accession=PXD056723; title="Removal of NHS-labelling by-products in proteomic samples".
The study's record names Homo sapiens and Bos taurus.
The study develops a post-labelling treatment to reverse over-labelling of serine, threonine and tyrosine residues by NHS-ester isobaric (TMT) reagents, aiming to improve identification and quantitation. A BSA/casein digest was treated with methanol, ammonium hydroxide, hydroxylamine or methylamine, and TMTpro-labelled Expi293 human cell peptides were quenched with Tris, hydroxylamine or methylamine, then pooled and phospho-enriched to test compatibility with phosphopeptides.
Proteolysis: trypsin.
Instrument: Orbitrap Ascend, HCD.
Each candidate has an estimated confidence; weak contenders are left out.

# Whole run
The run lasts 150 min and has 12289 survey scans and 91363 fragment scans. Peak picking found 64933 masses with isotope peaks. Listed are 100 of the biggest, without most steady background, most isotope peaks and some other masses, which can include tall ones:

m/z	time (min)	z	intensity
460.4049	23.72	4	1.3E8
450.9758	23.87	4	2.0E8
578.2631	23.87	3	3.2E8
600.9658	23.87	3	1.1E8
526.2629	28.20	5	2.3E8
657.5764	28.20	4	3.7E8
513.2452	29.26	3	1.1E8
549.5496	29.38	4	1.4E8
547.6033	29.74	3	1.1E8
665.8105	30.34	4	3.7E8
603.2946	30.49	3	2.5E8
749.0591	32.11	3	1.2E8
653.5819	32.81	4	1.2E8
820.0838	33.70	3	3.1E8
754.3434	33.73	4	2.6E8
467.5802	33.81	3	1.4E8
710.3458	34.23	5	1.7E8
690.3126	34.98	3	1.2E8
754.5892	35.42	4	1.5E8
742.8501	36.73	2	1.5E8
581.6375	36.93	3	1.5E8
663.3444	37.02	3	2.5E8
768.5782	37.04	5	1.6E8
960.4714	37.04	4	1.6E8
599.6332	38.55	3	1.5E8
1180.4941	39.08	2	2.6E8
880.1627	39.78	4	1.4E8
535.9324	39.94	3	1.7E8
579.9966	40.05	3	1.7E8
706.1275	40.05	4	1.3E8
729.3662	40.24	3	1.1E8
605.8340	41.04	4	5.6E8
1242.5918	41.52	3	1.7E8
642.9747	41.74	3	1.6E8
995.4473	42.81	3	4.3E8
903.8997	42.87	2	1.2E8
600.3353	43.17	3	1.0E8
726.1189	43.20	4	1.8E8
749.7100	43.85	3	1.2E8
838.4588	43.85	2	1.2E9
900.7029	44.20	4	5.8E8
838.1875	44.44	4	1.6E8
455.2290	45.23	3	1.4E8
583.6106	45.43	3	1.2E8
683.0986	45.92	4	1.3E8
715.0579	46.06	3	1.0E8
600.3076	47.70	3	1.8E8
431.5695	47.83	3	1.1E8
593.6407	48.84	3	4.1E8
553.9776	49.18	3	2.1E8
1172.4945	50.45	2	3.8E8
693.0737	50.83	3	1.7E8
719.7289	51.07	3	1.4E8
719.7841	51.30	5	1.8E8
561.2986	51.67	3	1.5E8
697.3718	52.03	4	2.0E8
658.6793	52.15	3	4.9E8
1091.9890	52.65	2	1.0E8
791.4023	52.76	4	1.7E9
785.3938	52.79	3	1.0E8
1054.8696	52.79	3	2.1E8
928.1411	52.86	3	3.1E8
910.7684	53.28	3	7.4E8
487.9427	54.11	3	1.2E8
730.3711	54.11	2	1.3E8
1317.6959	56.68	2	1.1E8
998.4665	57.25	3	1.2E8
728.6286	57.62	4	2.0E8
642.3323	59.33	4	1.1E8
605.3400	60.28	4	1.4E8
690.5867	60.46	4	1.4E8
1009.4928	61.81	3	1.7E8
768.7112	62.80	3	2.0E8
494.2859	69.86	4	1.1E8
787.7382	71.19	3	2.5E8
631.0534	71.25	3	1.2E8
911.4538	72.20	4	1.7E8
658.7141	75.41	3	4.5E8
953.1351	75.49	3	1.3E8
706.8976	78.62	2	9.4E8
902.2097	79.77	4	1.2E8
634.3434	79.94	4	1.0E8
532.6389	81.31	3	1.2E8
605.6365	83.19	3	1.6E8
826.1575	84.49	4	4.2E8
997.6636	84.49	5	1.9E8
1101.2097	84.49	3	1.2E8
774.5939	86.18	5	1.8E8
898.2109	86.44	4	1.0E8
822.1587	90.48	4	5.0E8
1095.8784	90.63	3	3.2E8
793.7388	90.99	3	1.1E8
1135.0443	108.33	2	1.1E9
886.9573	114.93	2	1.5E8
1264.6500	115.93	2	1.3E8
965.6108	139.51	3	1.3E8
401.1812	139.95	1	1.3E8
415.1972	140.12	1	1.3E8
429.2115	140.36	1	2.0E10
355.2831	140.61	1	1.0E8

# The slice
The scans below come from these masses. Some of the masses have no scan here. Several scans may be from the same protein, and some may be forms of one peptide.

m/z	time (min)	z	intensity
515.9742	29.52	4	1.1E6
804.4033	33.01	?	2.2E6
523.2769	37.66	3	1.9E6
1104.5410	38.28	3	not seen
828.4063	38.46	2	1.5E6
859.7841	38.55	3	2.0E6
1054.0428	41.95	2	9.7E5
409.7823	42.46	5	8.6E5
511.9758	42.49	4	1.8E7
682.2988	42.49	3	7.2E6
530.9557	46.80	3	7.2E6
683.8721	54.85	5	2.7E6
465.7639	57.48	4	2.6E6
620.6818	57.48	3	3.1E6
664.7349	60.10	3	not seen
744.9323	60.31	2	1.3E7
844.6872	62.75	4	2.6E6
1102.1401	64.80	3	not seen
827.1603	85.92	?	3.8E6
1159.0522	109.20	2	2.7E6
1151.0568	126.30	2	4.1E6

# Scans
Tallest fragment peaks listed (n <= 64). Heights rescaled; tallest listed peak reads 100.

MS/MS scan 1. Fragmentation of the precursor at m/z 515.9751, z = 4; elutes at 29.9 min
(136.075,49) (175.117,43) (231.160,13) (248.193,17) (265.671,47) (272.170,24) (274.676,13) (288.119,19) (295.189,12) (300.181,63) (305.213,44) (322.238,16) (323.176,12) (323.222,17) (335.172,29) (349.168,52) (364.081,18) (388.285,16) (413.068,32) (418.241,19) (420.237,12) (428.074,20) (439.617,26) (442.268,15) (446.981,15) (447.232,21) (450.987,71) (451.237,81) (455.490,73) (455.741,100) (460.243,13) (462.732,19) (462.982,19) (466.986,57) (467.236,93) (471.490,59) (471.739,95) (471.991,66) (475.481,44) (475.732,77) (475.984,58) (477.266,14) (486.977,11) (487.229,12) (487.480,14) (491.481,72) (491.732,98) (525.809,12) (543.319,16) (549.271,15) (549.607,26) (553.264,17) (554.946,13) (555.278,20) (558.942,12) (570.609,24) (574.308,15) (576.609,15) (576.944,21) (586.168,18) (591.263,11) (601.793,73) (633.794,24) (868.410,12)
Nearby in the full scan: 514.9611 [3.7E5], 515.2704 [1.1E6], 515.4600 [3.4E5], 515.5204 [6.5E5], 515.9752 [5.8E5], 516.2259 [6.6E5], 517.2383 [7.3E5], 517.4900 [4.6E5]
Putative IDs:
  (+304.21)-S(+79.97)RS(+79.97)PM(+15.99)HYMYRPR | 0.75
  (+304.21)-S(+79.97)RS(+79.97)PMHYM(+15.99)YRPR | 0.10
Protein: Zinc finger protein 638 (ZNF638, Q14966)
Assignments (first sequence):
491.73: precursor-H3PO4++++ 13C
491.48: precursor-H3PO4++++
349.17: b3-H3PO4++
136.08: imm Y
265.67: b2-H3PO4++
305.21: intact tag
175.12: y1
633.79: y9++
272.17: y2
574.31: y4-NH3
868.41: y6-NH3

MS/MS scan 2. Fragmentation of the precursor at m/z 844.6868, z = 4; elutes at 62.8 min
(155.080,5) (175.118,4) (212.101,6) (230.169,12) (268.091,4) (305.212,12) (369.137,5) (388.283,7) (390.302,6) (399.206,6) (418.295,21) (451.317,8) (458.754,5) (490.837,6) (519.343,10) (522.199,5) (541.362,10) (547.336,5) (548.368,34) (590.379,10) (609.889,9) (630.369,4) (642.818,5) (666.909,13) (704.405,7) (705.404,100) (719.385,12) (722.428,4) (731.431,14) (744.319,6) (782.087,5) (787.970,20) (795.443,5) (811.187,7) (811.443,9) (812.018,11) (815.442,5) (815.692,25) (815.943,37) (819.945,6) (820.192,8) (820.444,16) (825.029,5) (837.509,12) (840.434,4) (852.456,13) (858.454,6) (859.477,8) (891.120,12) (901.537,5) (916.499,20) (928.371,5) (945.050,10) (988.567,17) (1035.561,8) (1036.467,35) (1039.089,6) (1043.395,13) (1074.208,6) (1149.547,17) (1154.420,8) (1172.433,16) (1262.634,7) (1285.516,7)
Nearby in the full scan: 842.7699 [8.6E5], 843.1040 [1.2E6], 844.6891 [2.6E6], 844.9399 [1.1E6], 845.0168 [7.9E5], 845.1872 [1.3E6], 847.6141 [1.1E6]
Putative IDs:
  (+304.21)-LTADPGGSS(+79.97)ETSSQVLENHTK(+304.21)PK(+304.21) | 0.55
  (+304.21)-LTADPGGS(+79.97)SETSSQVLENHTK(+304.21)PK(+304.21) | 0.35
Protein: DNA repair protein complementing XP-C cells (XPC, Q01831)
Assignments (first sequence):
705.40: b4
548.37: y2
418.30: b1
787.97: y8++
916.50: b7
1149.55: b20-H3PO4++
988.57: y12++
820.44: precursor-H3PO4++++ 13C
731.43: y7++
666.91: y6++
891.12: y19+++
305.21: intact tag
837.51: y9++
541.36: y4++
519.34: b2
945.05: y11++
590.38: b3
609.89: y5++
820.19: precursor-H3PO4++++
859.48: b6
451.32: y1
212.10: int. PGG
1039.09: y13++
390.30: a1
490.84: y3++
155.08: int. PG
901.54: y10++
630.37: y11+++
840.43: precursor-NH3++++
722.43: y7-H2O++

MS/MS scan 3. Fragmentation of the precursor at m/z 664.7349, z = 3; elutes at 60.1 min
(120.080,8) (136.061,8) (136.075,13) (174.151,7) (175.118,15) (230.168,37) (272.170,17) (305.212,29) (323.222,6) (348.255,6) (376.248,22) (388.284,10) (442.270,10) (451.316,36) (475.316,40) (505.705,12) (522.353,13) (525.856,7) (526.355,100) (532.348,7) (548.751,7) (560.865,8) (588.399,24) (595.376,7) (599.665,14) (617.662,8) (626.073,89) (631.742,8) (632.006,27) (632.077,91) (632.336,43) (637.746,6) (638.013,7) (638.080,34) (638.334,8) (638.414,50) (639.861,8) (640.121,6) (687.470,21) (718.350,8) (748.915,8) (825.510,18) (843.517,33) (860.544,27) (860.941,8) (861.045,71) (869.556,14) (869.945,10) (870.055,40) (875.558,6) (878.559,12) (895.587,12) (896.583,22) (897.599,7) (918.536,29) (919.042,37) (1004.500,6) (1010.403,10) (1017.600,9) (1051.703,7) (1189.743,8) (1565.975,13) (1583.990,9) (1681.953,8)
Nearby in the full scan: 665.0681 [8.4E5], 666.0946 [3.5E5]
Putative IDs:
  (+304.21)-AVIVSS(+79.97)PK(+304.21)AK(+304.21) | 0.95
Protein: Zinc finger protein 638 (ZNF638, Q14966)
Assignments:
526.36: y4++
632.08: precursor-H3PO4+++
475.32: b2
451.32: y1
843.52: b6-H3PO4
305.21: intact tag
588.40: b3
376.25: b1
687.47: b4
522.35: y2
560.87: y5-H3PO4++
1051.70: y4
348.26: a1

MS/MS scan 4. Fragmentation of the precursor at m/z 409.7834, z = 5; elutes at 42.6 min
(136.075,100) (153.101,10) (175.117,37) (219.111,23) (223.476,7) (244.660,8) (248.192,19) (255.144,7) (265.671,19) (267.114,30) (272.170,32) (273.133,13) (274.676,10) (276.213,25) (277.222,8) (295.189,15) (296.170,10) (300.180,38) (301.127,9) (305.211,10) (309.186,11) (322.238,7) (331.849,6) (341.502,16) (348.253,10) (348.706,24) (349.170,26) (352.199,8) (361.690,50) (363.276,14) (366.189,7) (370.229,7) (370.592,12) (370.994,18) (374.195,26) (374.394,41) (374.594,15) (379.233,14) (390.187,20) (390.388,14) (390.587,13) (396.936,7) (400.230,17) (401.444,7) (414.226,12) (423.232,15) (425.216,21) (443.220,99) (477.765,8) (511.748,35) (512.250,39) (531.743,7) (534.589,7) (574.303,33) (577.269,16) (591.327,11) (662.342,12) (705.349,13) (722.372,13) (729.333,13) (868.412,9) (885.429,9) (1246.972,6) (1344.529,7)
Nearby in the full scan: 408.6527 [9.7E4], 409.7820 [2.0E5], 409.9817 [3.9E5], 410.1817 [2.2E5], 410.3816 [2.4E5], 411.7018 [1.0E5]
Putative IDs:
  (+304.21)-S(+79.97)RS(+79.97)PMHYMYRPR | 0.99
Protein: Zinc finger protein 638 (ZNF638, Q14966)
Assignments:
136.08: imm Y
443.22: y6++
361.69: y5++
512.25: y7++ 13C
175.12: y1
511.75: y7++
574.30: y4-NH3
272.17: y2
349.17: b3-H3PO4++
390.19: precursor-H3PO4^5
265.67: b2-H3PO4++
341.50: y7+++
577.27: y8++
390.39: precursor-H3PO4^5 13C
722.37: y5
705.35: y5-NH3
390.59: precursor-H3PO4^5 13C2
273.13: int. HY-CO
591.33: y4
296.17: y4++
305.21: intact tag
885.43: y6
301.13: int. HY
868.41: y6-NH3
531.74: b6-H3PO4++
255.14: y2-NH3

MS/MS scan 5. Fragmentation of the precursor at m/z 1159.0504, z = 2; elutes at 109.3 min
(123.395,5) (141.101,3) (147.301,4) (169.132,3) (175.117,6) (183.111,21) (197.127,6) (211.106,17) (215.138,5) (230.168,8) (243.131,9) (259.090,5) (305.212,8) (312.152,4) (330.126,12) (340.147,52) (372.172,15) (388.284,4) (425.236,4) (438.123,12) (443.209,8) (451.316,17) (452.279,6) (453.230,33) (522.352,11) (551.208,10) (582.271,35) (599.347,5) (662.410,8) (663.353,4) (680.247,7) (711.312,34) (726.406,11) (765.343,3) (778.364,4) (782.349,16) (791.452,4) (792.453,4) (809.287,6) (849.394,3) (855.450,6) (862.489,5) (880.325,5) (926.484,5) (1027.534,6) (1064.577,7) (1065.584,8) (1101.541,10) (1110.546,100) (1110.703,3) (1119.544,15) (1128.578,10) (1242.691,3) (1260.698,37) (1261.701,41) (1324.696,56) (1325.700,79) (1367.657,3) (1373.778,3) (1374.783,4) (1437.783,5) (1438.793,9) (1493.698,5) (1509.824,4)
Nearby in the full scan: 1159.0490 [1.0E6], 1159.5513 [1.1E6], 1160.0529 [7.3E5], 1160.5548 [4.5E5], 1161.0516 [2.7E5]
Putative IDs:
  (+42.01)-S(+79.97)VELEEALPVTTAEGM(+15.99)AK(+304.21) | 0.99
Protein: Histone H1.10 (H1-10, Q92522)
Assignments:
1325.70: y10 13C
1324.70: y10
340.15: b3-H3PO4
1261.70: y10-CH4SO 13C
1260.70: y10-CH4SO
582.27: b5-H3PO4
711.31: b6-H3PO4
453.23: b4-H3PO4
211.11: b2-H3PO4
451.32: y1
782.35: b7-H3PO4
372.17: int. ELE
438.12: b3
330.13: int. EEA
522.35: y2
726.41: y4
551.21: b4
1128.58: y8
243.13: int. EL
662.41: y4-CH4SO
443.21: int. LEEA
1065.58: y8-CH4SO 13C
305.21: intact tag
680.25: b5
1064.58: y8-CH4SO
1027.53: y7
855.45: y5
197.13: int. PV
809.29: b6
926.48: y6
862.49: y6-CH4SO
215.14: int. EL-CO
880.33: b7
1437.78: y11
259.09: int. EE
1374.78: y11-CH4SO 13C
791.45: y5-CH4SO
169.13: int. PV-CO
1373.78: y11-CH4SO

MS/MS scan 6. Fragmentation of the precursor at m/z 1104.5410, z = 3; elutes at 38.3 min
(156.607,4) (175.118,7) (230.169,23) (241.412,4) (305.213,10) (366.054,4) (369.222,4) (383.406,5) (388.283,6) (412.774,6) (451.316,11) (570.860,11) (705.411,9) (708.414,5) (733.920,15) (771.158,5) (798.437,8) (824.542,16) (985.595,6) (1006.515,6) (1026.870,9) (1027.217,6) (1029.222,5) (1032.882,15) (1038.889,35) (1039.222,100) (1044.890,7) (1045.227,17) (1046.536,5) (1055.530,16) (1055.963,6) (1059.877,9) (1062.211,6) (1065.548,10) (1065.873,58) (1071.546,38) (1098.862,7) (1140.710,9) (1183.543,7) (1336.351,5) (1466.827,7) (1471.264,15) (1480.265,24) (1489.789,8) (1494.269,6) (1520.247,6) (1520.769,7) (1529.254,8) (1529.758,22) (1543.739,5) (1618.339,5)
Putative IDs:
  (+304.21)-SK(+304.21)PS(+79.97)S(+79.97)SEEDEGPGDK(+304.21)QEK(+304.21) isolated at M+1 | 0.30
  (+304.21)-SK(+304.21)PS(+79.97)SS(+79.97)EEDEGPGDK(+304.21)QEK(+304.21) isolated at M+1 | 0.30
  (+304.21)-SK(+304.21)PSS(+79.97)S(+79.97)EEDEGPGDK(+304.21)QEK(+304.21) isolated at M+1 | 0.20
  another sequence or form | 0.20
Protein: DNA repair protein complementing XP-C cells (XPC, Q01831), if the peptide is right
Assignments (first sequence):
1071.55: precursor-H3PO4+++
824.54: b2
733.92: y8++
451.32: y1
570.86: y4++
305.21: intact tag
705.41: y7++
1140.71: y4
798.44: y9++
1466.83: y8
412.77: b2++
708.41: y3

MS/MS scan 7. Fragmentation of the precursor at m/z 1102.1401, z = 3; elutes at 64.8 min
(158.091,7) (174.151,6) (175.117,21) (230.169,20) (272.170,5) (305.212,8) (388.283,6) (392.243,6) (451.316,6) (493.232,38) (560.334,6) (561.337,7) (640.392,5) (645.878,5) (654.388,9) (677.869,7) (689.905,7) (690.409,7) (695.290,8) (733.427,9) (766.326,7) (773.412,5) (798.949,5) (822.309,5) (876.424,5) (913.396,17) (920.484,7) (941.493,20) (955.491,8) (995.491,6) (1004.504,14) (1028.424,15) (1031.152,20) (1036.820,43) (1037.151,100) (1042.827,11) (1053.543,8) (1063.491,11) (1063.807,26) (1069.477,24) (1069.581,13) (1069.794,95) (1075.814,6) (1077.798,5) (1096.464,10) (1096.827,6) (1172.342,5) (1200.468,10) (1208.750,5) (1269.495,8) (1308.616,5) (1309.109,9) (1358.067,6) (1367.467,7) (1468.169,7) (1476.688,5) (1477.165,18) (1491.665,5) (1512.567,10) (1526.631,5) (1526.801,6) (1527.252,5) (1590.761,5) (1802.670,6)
Putative IDs:
  (+304.21)-SVS(+79.97)K(+304.21)ESVASMGADS(+79.97)GDDFASDGSSSR | 0.90
  (+304.21)-S(+79.97)VSK(+304.21)ESVASMGADS(+79.97)GDDFASDGSSSR | 0.05
Protein: Golgin subfamily A member 1 (GOLGA1, Q92805)
Assignments (first sequence):
493.23: y5
1069.48: precursor-H3PO4+++
175.12: y1
913.40: y9
1028.42: y10
1096.46: precursor-NH3+++
1512.57: y16-H3PO4
1200.47: y12
733.43: b9-H3PO4++
654.39: b7-H3PO4++
1269.50: y13-H3PO4
695.29: y7
305.21: intact tag
920.48: b13-H3PO4++
1367.47: y13
766.33: y8
561.34: b5-H3PO4++
690.41: b8-H3PO4++ 13C
689.91: b8-H3PO4++
158.09: y1-NH3
392.24: b1
560.33: b3-H3PO4
798.95: b10-H3PO4++
822.31: y17-H3PO4++
773.41: b9-H2O++

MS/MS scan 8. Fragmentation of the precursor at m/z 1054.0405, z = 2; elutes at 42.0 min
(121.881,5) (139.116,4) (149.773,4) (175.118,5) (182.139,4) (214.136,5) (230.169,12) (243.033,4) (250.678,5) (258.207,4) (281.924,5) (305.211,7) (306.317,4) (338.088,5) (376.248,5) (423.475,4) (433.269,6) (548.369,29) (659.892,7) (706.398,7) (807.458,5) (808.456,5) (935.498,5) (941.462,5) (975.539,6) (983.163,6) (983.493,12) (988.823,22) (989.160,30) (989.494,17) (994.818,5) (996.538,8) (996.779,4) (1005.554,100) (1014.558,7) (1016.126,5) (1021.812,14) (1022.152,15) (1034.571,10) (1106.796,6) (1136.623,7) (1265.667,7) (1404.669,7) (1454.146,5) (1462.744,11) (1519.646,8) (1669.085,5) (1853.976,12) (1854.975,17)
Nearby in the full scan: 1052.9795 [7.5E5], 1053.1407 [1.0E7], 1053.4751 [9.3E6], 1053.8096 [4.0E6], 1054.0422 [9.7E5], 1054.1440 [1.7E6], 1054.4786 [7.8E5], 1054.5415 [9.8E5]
Putative IDs:
  (+304.21)-QSSVTQVTEQS(+79.97)PK(+304.21) | 0.85
  (+304.21)-QSSVTQVT(+79.97)EQSPK(+304.21) | 0.05
Protein: Zinc finger protein 638 (ZNF638, Q14966)
Assignments (first sequence):
548.37: y2
1034.57: b7
706.40: b4
305.21: intact tag
975.54: y6-H3PO4
433.27: b1
935.50: b6

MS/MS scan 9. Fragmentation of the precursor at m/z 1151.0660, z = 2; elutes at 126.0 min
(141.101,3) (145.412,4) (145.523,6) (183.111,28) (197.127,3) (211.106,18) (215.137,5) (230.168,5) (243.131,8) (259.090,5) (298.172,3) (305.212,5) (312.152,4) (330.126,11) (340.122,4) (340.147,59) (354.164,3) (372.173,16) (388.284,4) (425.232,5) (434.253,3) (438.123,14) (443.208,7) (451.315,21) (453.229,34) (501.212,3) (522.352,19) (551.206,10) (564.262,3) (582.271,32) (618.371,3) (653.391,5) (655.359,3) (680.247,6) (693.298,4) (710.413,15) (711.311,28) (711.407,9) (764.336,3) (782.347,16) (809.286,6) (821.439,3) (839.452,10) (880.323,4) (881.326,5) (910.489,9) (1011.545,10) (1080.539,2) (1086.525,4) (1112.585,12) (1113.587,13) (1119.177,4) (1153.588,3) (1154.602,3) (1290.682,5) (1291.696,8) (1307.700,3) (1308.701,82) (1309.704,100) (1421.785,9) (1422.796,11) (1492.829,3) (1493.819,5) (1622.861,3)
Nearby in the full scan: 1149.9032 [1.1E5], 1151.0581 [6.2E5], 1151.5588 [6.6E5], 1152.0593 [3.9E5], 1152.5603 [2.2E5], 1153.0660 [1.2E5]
Against scan 5, this peptide measures about 15.97 Da lighter. The peaks in common include that scan's b3, b4, b5, b6, b7, y1 and y2. Shifted by that mass: that scan's y7 to 1011.55, y8 to 1112.59, y10 to 1308.70, y11 to 1421.79.
Putative IDs:
  (+42.01)-S(+79.97)VELEEALPVTTAEGMAK(+304.21) | 0.99
Protein: Histone H1.10 (H1-10, Q92522)
Assignments:
1309.70: y10 13C
1308.70: y10
340.15: b3-H3PO4
453.23: b4-H3PO4
582.27: b5-H3PO4
711.31: b6-H3PO4
451.32: y1
522.35: y2
211.11: b2-H3PO4
782.35: b7-H3PO4
372.17: int. ELE
710.41: y4
438.12: b3
1113.59: y8 13C
1112.59: y8
330.13: int. EEA
1422.80: y11 13C
839.45: y5
1011.55: y7
551.21: b4
910.49: y6
1421.79: y11
243.13: int. EL
443.21: int. LEEA
680.25: b5
809.29: b6
259.09: int. EE
215.14: int. EL-CO
305.21: intact tag
653.39: y3
1290.68: y10-H2O
880.32: b7
197.13: int. PV
501.21: int. ELEE
821.44: y5-H2O
1492.83: y12
298.17: int. PVT
354.16: int. ELE-H2O

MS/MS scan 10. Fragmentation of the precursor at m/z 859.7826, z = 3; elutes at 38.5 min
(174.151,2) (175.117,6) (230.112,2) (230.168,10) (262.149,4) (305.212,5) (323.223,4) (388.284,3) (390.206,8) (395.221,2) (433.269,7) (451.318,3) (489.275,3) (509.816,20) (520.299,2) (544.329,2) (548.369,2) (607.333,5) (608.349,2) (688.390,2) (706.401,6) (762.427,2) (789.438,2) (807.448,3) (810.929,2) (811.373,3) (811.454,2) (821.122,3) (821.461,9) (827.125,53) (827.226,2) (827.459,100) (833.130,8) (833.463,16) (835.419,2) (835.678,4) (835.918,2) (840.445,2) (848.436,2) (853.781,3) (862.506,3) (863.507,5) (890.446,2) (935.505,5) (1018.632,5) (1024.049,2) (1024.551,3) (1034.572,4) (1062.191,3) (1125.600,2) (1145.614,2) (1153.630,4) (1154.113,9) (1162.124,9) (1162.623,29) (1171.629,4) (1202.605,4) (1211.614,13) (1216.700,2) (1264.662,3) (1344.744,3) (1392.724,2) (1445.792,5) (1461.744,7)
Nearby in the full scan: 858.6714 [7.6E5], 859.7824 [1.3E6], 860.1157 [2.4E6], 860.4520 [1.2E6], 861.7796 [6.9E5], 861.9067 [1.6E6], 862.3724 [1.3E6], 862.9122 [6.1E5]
Compared with scan 8, this peptide measures about 470.26 Da heavier. Recurring here: that scan's b1, b4, b6 and b7. Moved by the same mass: that scan's y2 to 1018.63 (y6 here).
Putative IDs:
  (+304.21)-QSSVTQVTEQS(+79.97)PK(+304.21)VQSR | 0.99
Protein: Zinc finger protein 638 (ZNF638, Q14966)
Assignments:
827.46: precursor-H3PO4+++ 13C
827.13: precursor-H3PO4+++
509.82: y6++
390.21: y3
433.27: b1
1461.74: b11-H3PO4
706.40: b4
175.12: y1
1018.63: y6
607.33: b3
305.21: intact tag
935.51: b6
1445.79: y10-H3PO4
262.15: y2
1034.57: b7
1024.55: y16-H3PO4++ 13C
807.45: b5
853.78: precursor-H2O+++
1264.66: b9
489.28: y4
1344.74: y9-H3PO4
1024.05: y16-H3PO4++
544.33: y7-H3PO4++
789.44: b5-H2O
520.30: b2
688.39: b4-H2O
1392.72: b10

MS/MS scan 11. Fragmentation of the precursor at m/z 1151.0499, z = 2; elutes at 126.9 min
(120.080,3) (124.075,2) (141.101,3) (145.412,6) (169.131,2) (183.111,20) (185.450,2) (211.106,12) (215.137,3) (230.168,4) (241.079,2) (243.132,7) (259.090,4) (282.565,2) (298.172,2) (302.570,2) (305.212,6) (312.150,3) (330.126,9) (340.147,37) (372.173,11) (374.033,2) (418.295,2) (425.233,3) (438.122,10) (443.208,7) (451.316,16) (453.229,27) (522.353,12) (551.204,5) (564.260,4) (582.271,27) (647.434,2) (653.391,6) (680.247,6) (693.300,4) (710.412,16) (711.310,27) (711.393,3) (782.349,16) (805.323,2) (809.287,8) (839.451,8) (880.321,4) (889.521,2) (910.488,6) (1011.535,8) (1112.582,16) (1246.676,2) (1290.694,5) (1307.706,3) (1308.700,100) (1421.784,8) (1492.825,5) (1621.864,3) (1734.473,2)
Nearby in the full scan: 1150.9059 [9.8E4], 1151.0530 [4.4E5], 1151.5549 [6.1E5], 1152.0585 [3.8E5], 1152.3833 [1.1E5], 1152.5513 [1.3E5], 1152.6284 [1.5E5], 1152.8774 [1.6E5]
Same precursor as scan 9. Shared peaks include scan 9's y4, y5, y6, y7, y8, y10, y11 and y12.
Putative IDs:
  (+42.01)-S(+79.97)VELEEALPVTTAEGMAK(+304.21) | 0.99
Protein: Histone H1.10 (H1-10, Q92522)
Assignments:
1308.70: y10
340.15: b3-H3PO4
453.23: b4-H3PO4
582.27: b5-H3PO4
711.31: b6-H3PO4
1112.58: y8
451.32: y1
782.35: b7-H3PO4
710.41: y4
211.11: b2-H3PO4
522.35: y2
372.17: int. ELE
438.12: b3
330.13: int. EEA
1421.78: y11
1011.54: y7
839.45: y5
809.29: b6
443.21: int. LEEA
243.13: int. EL
910.49: y6
680.25: b5
653.39: y3
305.21: intact tag
551.20: b4
1290.69: y10-H2O
1492.83: y12
880.32: b7
259.09: int. EE
215.14: int. EL-CO
711.39: y11++
1621.86: y13
241.08: int. EE-H2O
298.17: int. PVT

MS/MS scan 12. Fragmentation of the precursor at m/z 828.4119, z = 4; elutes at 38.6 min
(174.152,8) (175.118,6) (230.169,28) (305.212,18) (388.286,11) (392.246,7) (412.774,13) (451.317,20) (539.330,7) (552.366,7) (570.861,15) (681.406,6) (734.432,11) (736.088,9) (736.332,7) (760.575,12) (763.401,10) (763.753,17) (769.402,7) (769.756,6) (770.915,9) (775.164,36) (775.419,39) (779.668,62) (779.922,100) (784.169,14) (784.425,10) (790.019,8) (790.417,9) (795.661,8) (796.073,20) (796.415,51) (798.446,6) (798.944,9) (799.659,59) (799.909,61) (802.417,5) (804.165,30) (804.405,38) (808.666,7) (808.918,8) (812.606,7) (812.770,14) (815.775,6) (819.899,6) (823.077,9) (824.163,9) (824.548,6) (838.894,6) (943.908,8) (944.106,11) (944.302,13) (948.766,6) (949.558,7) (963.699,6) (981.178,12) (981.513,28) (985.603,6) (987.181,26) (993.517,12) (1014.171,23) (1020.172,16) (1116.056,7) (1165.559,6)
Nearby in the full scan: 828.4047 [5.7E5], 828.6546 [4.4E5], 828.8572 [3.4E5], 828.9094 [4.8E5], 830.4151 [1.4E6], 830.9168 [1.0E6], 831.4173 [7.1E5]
Putative IDs:
  (+304.21)-SK(+304.21)PSS(+79.97)S(+79.97)EEDEGPGDK(+304.21)QEK(+304.21) | 0.40
  (+304.21)-SK(+304.21)PS(+79.97)SS(+79.97)EEDEGPGDK(+304.21)QEK(+304.21) | 0.35
  (+304.21)-SK(+304.21)PS(+79.97)S(+79.97)SEEDEGPGDK(+304.21)QEK(+304.21) | 0.15
Protein: DNA repair protein complementing XP-C cells (XPC, Q01831)
Assignments (first sequence):
451.32: y1
305.21: intact tag
570.86: y4++
412.77: b2++
798.94: y9++ 13C
824.16: precursor-NH3++++
539.33: b5-H3PO4++
392.25: b1
736.33: b7++
824.55: b2
798.45: y9++

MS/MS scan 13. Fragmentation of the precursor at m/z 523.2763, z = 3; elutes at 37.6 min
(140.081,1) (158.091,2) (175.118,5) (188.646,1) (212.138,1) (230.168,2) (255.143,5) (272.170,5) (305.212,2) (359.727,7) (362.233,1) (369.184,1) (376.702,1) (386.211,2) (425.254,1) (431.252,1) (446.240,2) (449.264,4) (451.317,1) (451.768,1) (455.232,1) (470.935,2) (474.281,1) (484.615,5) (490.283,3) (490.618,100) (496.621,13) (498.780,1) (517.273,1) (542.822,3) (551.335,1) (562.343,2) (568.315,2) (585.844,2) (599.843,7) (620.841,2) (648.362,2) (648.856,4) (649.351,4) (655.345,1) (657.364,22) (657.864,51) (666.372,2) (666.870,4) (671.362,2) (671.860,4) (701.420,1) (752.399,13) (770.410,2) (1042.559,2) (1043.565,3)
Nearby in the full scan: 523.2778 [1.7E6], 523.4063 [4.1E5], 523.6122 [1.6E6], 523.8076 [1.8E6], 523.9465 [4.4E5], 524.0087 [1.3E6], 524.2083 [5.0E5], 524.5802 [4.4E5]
Putative IDs:
  (+304.21)-GSIRPSIS(+79.97)NPR | 0.98
Protein: Golgin subfamily A member 1 (GOLGA1, Q92805)
Assignments:
490.62: precursor-H3PO4+++
752.40: y7-H3PO4
599.84: b9-H3PO4++
359.73: b4++
272.17: y2
175.12: y1
255.14: y2-NH3
449.26: b2
542.82: b8-H3PO4++
386.21: y3
648.36: b10-H3PO4++
158.09: y1-NH3
562.34: b3
568.32: y5-H3PO4
305.21: intact tag
455.23: y4-H3PO4
376.70: y7-H3PO4++
517.27: precursor-H2O+++
701.42: b4-NH3
451.77: b6++
369.18: y3-NH3
431.25: b2-H2O
655.35: y6-H3PO4
362.23: b1

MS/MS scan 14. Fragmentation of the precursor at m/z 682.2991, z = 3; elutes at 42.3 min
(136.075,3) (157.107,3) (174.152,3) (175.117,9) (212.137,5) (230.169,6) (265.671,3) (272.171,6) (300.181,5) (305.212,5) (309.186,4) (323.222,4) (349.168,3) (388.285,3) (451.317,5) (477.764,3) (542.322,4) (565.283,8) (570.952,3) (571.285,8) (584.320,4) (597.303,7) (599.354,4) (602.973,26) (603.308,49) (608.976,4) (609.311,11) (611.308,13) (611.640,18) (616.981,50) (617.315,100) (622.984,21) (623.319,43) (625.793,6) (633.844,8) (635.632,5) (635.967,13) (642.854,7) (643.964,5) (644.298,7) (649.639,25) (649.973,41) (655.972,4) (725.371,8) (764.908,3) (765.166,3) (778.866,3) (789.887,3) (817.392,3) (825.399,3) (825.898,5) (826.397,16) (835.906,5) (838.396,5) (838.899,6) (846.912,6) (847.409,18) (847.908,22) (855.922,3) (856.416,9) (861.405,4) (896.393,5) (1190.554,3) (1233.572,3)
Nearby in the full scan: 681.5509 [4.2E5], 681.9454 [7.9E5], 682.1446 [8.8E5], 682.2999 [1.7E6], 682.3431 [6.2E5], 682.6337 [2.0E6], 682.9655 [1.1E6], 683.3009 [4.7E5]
Putative IDs:
  (+304.21)-S(+79.97)RS(+79.97)PMHYMYRPR | 0.80
  another sequence or form | 0.20
Protein: Zinc finger protein 638 (ZNF638, Q14966), if the peptide is right
Assignments:
649.97: precursor-H3PO4+++ 13C
649.64: precursor-H3PO4+++
175.12: y1
272.17: y2
838.90: b10-H3PO4++ 13C
625.79: y9++
305.21: intact tag
838.40: b10-H3PO4++
136.08: imm Y
1233.57: y9-NH3
265.67: b2-H3PO4++
349.17: b3-H3PO4++
157.11: y1-H2O

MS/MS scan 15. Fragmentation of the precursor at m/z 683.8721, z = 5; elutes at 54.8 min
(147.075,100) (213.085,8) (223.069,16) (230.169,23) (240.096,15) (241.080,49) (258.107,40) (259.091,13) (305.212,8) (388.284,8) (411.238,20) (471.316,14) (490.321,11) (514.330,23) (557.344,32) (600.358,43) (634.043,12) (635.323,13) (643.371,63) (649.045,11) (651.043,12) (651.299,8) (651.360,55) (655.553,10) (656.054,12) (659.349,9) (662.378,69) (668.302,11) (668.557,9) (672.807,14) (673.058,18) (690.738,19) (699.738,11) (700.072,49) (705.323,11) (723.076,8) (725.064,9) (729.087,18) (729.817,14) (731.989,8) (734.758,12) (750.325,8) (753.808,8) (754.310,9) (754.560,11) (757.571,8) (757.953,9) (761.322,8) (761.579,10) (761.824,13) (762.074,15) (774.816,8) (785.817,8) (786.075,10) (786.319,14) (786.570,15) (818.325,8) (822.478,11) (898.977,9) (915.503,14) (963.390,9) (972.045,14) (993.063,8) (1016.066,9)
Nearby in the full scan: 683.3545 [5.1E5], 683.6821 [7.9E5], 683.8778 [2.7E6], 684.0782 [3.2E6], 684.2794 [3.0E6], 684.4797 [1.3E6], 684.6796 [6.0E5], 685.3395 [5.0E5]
Putative IDs: not identified

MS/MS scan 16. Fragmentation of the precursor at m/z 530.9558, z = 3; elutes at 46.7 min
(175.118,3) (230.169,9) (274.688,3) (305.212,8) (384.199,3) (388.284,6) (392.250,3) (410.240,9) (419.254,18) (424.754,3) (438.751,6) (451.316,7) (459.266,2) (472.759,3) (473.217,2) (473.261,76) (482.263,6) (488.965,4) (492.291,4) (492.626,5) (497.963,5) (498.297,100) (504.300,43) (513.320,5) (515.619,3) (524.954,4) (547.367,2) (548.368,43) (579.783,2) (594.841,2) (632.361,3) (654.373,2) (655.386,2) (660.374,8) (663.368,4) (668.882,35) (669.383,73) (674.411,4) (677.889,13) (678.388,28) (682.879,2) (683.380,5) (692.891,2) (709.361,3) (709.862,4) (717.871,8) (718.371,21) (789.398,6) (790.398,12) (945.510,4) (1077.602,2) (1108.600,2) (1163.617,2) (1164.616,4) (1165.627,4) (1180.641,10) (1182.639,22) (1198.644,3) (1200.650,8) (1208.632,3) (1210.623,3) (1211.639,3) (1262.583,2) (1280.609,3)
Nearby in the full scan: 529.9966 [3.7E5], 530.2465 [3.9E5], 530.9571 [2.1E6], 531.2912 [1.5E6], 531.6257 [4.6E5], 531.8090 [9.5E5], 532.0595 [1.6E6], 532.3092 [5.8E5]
Putative IDs:
  (+304.21)-NPFRGS(+79.97)PK(+304.21) | 0.99
Protein: Zinc finger protein 638 (ZNF638, Q14966)
Assignments:
498.30: precursor-H3PO4+++
473.26: b6-H3PO4++
548.37: y2
419.25: b1
410.24: b4++
305.21: intact tag
451.32: y1
438.75: b5++
524.95: precursor-H2O+++
674.41: y4-H3PO4
945.51: b6-H3PO4
663.37: b3
274.69: y2++

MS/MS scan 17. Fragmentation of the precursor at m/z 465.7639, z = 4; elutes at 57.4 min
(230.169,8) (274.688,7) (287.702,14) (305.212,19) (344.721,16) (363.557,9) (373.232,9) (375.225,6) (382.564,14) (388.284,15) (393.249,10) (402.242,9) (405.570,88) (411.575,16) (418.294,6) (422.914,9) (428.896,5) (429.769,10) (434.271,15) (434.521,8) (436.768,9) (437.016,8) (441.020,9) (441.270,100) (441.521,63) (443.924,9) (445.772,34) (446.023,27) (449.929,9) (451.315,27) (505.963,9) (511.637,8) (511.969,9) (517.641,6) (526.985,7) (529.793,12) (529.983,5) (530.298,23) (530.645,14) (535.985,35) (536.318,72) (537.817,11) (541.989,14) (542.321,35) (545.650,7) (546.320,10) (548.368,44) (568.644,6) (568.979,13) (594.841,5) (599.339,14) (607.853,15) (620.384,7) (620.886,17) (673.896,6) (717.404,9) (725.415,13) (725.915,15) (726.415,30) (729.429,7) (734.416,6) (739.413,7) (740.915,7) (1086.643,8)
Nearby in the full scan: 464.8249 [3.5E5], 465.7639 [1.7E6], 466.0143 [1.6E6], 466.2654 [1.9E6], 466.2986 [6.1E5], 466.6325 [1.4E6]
Against scan 16, the neutral mass is about 269.18 Da heavier. Recurring here: scan 16's y1, y2 and y2++.
Putative IDs:
  (+304.21)-IRNPFRGS(+79.97)PK(+304.21) | 0.99
Protein: Zinc finger protein 638 (ZNF638, Q14966)
Assignments:
441.27: precursor-H3PO4++++
536.32: b6-NH3++
441.52: precursor-H3PO4++++ 13C
548.37: y2
451.32: y1
305.21: intact tag
344.72: b3++
607.85: b8-H3PO4++
382.56: b7+++
287.70: b2++
537.82: y7-H3PO4++
393.25: b4++
363.56: b6+++
274.69: y2++
418.29: b1
594.84: y8-H3PO4++

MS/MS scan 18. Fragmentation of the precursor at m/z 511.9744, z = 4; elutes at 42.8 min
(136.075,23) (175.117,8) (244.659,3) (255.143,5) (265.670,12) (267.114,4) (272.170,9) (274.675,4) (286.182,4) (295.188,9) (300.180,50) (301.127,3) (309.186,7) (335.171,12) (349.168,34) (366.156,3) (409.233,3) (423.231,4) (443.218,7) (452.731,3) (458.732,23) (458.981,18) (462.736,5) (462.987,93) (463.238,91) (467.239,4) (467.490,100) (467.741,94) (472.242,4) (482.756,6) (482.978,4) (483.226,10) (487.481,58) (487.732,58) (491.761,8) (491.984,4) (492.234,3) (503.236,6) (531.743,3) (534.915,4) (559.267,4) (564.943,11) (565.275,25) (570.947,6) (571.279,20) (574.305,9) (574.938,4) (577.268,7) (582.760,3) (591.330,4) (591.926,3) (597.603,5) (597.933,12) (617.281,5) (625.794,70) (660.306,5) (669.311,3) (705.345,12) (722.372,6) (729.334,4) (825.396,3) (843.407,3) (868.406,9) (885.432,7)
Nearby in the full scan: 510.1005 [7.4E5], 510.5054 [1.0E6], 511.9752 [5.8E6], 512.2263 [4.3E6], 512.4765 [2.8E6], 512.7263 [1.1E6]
Same neutral mass as scan 4, at another charge and at about the same time. The peaks in common include that scan's y1, y2, y4, y5, y6, y6++ and y8++.
Putative IDs:
  (+304.21)-S(+79.97)RS(+79.97)PMHYMYRPR | 0.99
Protein: Zinc finger protein 638 (ZNF638, Q14966)
Assignments:
625.79: y9++
487.73: precursor-H3PO4++++ 13C
487.48: precursor-H3PO4++++
349.17: b3-H3PO4++
136.08: imm Y
265.67: b2-H3PO4++
705.35: y5-NH3
272.17: y2
574.31: y4-NH3
868.41: y6-NH3
175.12: y1
885.43: y6
577.27: y8++
443.22: y6++
722.37: y5
503.24: y7-NH3++
660.31: y10-H3PO4++
617.28: y9-NH3++
255.14: y2-NH3
591.33: y4
531.74: b6-H3PO4++
366.16: int. PMH

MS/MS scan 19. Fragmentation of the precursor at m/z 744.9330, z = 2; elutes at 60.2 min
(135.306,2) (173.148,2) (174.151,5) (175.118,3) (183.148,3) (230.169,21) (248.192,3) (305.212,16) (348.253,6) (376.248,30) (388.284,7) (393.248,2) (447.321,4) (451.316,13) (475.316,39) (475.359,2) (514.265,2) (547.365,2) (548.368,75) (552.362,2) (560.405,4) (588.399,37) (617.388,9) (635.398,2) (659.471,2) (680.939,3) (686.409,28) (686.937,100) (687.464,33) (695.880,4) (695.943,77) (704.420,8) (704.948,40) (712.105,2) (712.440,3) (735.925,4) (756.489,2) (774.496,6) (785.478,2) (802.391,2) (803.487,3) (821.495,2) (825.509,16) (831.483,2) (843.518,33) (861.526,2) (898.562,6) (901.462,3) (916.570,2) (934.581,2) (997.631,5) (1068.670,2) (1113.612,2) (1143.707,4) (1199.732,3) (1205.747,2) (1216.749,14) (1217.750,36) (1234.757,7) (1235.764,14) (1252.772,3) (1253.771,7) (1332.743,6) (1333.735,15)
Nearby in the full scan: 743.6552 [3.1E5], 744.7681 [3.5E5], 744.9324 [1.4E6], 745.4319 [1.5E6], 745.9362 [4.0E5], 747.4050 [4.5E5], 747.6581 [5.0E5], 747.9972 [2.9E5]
Compared with scan 3, the neutral mass is about 503.33 Da lighter. Recurring here: scan 3's b1, b2, b3, b4 and y1. Moved by the same mass: scan 3's y4 to 548.37 (y2 here).
Putative IDs:
  (+304.21)-AVIVSS(+79.97)PK(+304.21) | 0.95
  (+304.21)-AVIVS(+79.97)SPK(+304.21) | 0.05
Protein: Zinc finger protein 638 (ZNF638, Q14966)
Assignments (first sequence):
695.94: precursor-H3PO4++
548.37: y2
475.32: b2
588.40: b3
843.52: b6-H3PO4
687.46: b4
376.25: b1
305.21: intact tag
451.32: y1
617.39: y3-H3PO4
704.42: y4-H3PO4
348.25: a1
774.50: b5
447.32: a2
735.93: precursor-H2O++
560.41: a3
803.49: y5-H3PO4
901.46: y5
916.57: y6-H3PO4
659.47: a4
802.39: y4
756.49: b5-H2O
1113.61: y7

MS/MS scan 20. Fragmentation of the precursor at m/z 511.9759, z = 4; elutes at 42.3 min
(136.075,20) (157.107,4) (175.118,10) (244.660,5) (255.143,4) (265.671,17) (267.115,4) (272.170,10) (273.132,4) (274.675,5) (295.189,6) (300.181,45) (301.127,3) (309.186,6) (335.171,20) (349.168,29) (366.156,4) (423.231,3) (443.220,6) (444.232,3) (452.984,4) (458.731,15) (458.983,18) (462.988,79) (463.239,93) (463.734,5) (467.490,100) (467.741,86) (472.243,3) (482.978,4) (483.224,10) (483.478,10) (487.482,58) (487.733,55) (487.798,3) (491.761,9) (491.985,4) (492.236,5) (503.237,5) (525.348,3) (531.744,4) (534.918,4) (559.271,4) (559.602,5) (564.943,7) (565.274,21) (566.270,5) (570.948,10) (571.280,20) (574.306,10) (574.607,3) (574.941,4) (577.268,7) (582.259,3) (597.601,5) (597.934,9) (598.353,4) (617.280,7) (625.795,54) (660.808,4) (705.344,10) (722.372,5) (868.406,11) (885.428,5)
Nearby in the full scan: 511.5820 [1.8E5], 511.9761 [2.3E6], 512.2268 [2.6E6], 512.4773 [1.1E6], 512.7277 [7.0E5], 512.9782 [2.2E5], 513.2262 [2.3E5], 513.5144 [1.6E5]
Same precursor as scan 18 and at about the same time. Recurring here: scan 18's y1, y2, y5, y6, y6++, y8++ and y9++.
Putative IDs:
  (+304.21)-S(+79.97)RS(+79.97)PMHYMYRPR | 0.99
Protein: Zinc finger protein 638 (ZNF638, Q14966)
Assignments:
487.48: precursor-H3PO4++++
487.73: precursor-H3PO4++++ 13C
625.80: y9++
349.17: b3-H3PO4++
136.08: imm Y
265.67: b2-H3PO4++
868.41: y6-NH3
175.12: y1
272.17: y2
574.31: y4-NH3
705.34: y5-NH3
617.28: y9-NH3++
577.27: y8++
443.22: y6++
885.43: y6
503.24: y7-NH3++
722.37: y5
531.74: b6-H3PO4++
366.16: int. PMH
157.11: y1-H2O
255.14: y2-NH3

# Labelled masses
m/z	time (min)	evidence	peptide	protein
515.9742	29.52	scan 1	(+304.21)-S(+79.97)RS(+79.97)PM(+15.99)HYMYRPR (site uncertain)	ZNF638
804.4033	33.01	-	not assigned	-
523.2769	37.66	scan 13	(+304.21)-GSIRPSIS(+79.97)NPR	GOLGA1
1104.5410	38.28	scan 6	(+304.21)-SK(+304.21)PS(+79.97)S(+79.97)SEEDEGPGDK(+304.21)QEK(+304.21) isolated at M+1 (only a guess)	XPC, if the peptide is right
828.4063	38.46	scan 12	(+304.21)-SK(+304.21)PSS(+79.97)S(+79.97)EEDEGPGDK(+304.21)QEK(+304.21) (site uncertain)	XPC
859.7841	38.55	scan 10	(+304.21)-QSSVTQVTEQS(+79.97)PK(+304.21)VQSR	ZNF638
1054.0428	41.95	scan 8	(+304.21)-QSSVTQVTEQS(+79.97)PK(+304.21) (site uncertain)	ZNF638
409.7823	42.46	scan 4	(+304.21)-S(+79.97)RS(+79.97)PMHYMYRPR	ZNF638
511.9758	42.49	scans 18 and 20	(+304.21)-S(+79.97)RS(+79.97)PMHYMYRPR	ZNF638
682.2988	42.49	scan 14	(+304.21)-S(+79.97)RS(+79.97)PMHYMYRPR (uncertain)	ZNF638, if the peptide is right
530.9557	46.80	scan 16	(+304.21)-NPFRGS(+79.97)PK(+304.21)	ZNF638
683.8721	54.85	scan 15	not assigned	-
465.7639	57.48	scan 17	(+304.21)-IRNPFRGS(+79.97)PK(+304.21)	ZNF638
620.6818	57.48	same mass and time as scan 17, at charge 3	(+304.21)-IRNPFRGS(+79.97)PK(+304.21)	ZNF638
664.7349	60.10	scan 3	(+304.21)-AVIVSS(+79.97)PK(+304.21)AK(+304.21)	ZNF638
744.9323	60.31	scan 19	(+304.21)-AVIVSS(+79.97)PK(+304.21) (site uncertain)	ZNF638
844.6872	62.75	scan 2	(+304.21)-LTADPGGSS(+79.97)ETSSQVLENHTK(+304.21)PK(+304.21) (site uncertain)	XPC
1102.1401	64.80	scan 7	(+304.21)-SVS(+79.97)K(+304.21)ESVASMGADS(+79.97)GDDFASDGSSSR (site uncertain)	GOLGA1
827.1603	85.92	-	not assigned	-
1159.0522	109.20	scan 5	(+42.01)-S(+79.97)VELEEALPVTTAEGM(+15.99)AK(+304.21)	H1-10
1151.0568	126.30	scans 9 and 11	(+42.01)-S(+79.97)VELEEALPVTTAEGMAK(+304.21)	H1-10

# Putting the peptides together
- Scans 1, 3, 4, 8, 10, 16, 17, 18, 19 and 20: 7 peptides of Zinc finger protein 638 (ZNF638, Q14966). These scans cover residues 118-134, 508-519, 545-554 and 1396-1405 of its 1978 residues. Scan 14 may belong here too.
- Scans 2 and 12: 2 peptides of DNA repair protein complementing XP-C cells (XPC, Q01831). These scans cover residues 339-361 and 394-411 of its 940 residues. Scan 6 may belong here too.
- Scans 7 and 13: 2 peptides of Golgin subfamily A member 1 (GOLGA1, Q92805). These scans cover residues 28-53 and 753-763 of its 767 residues.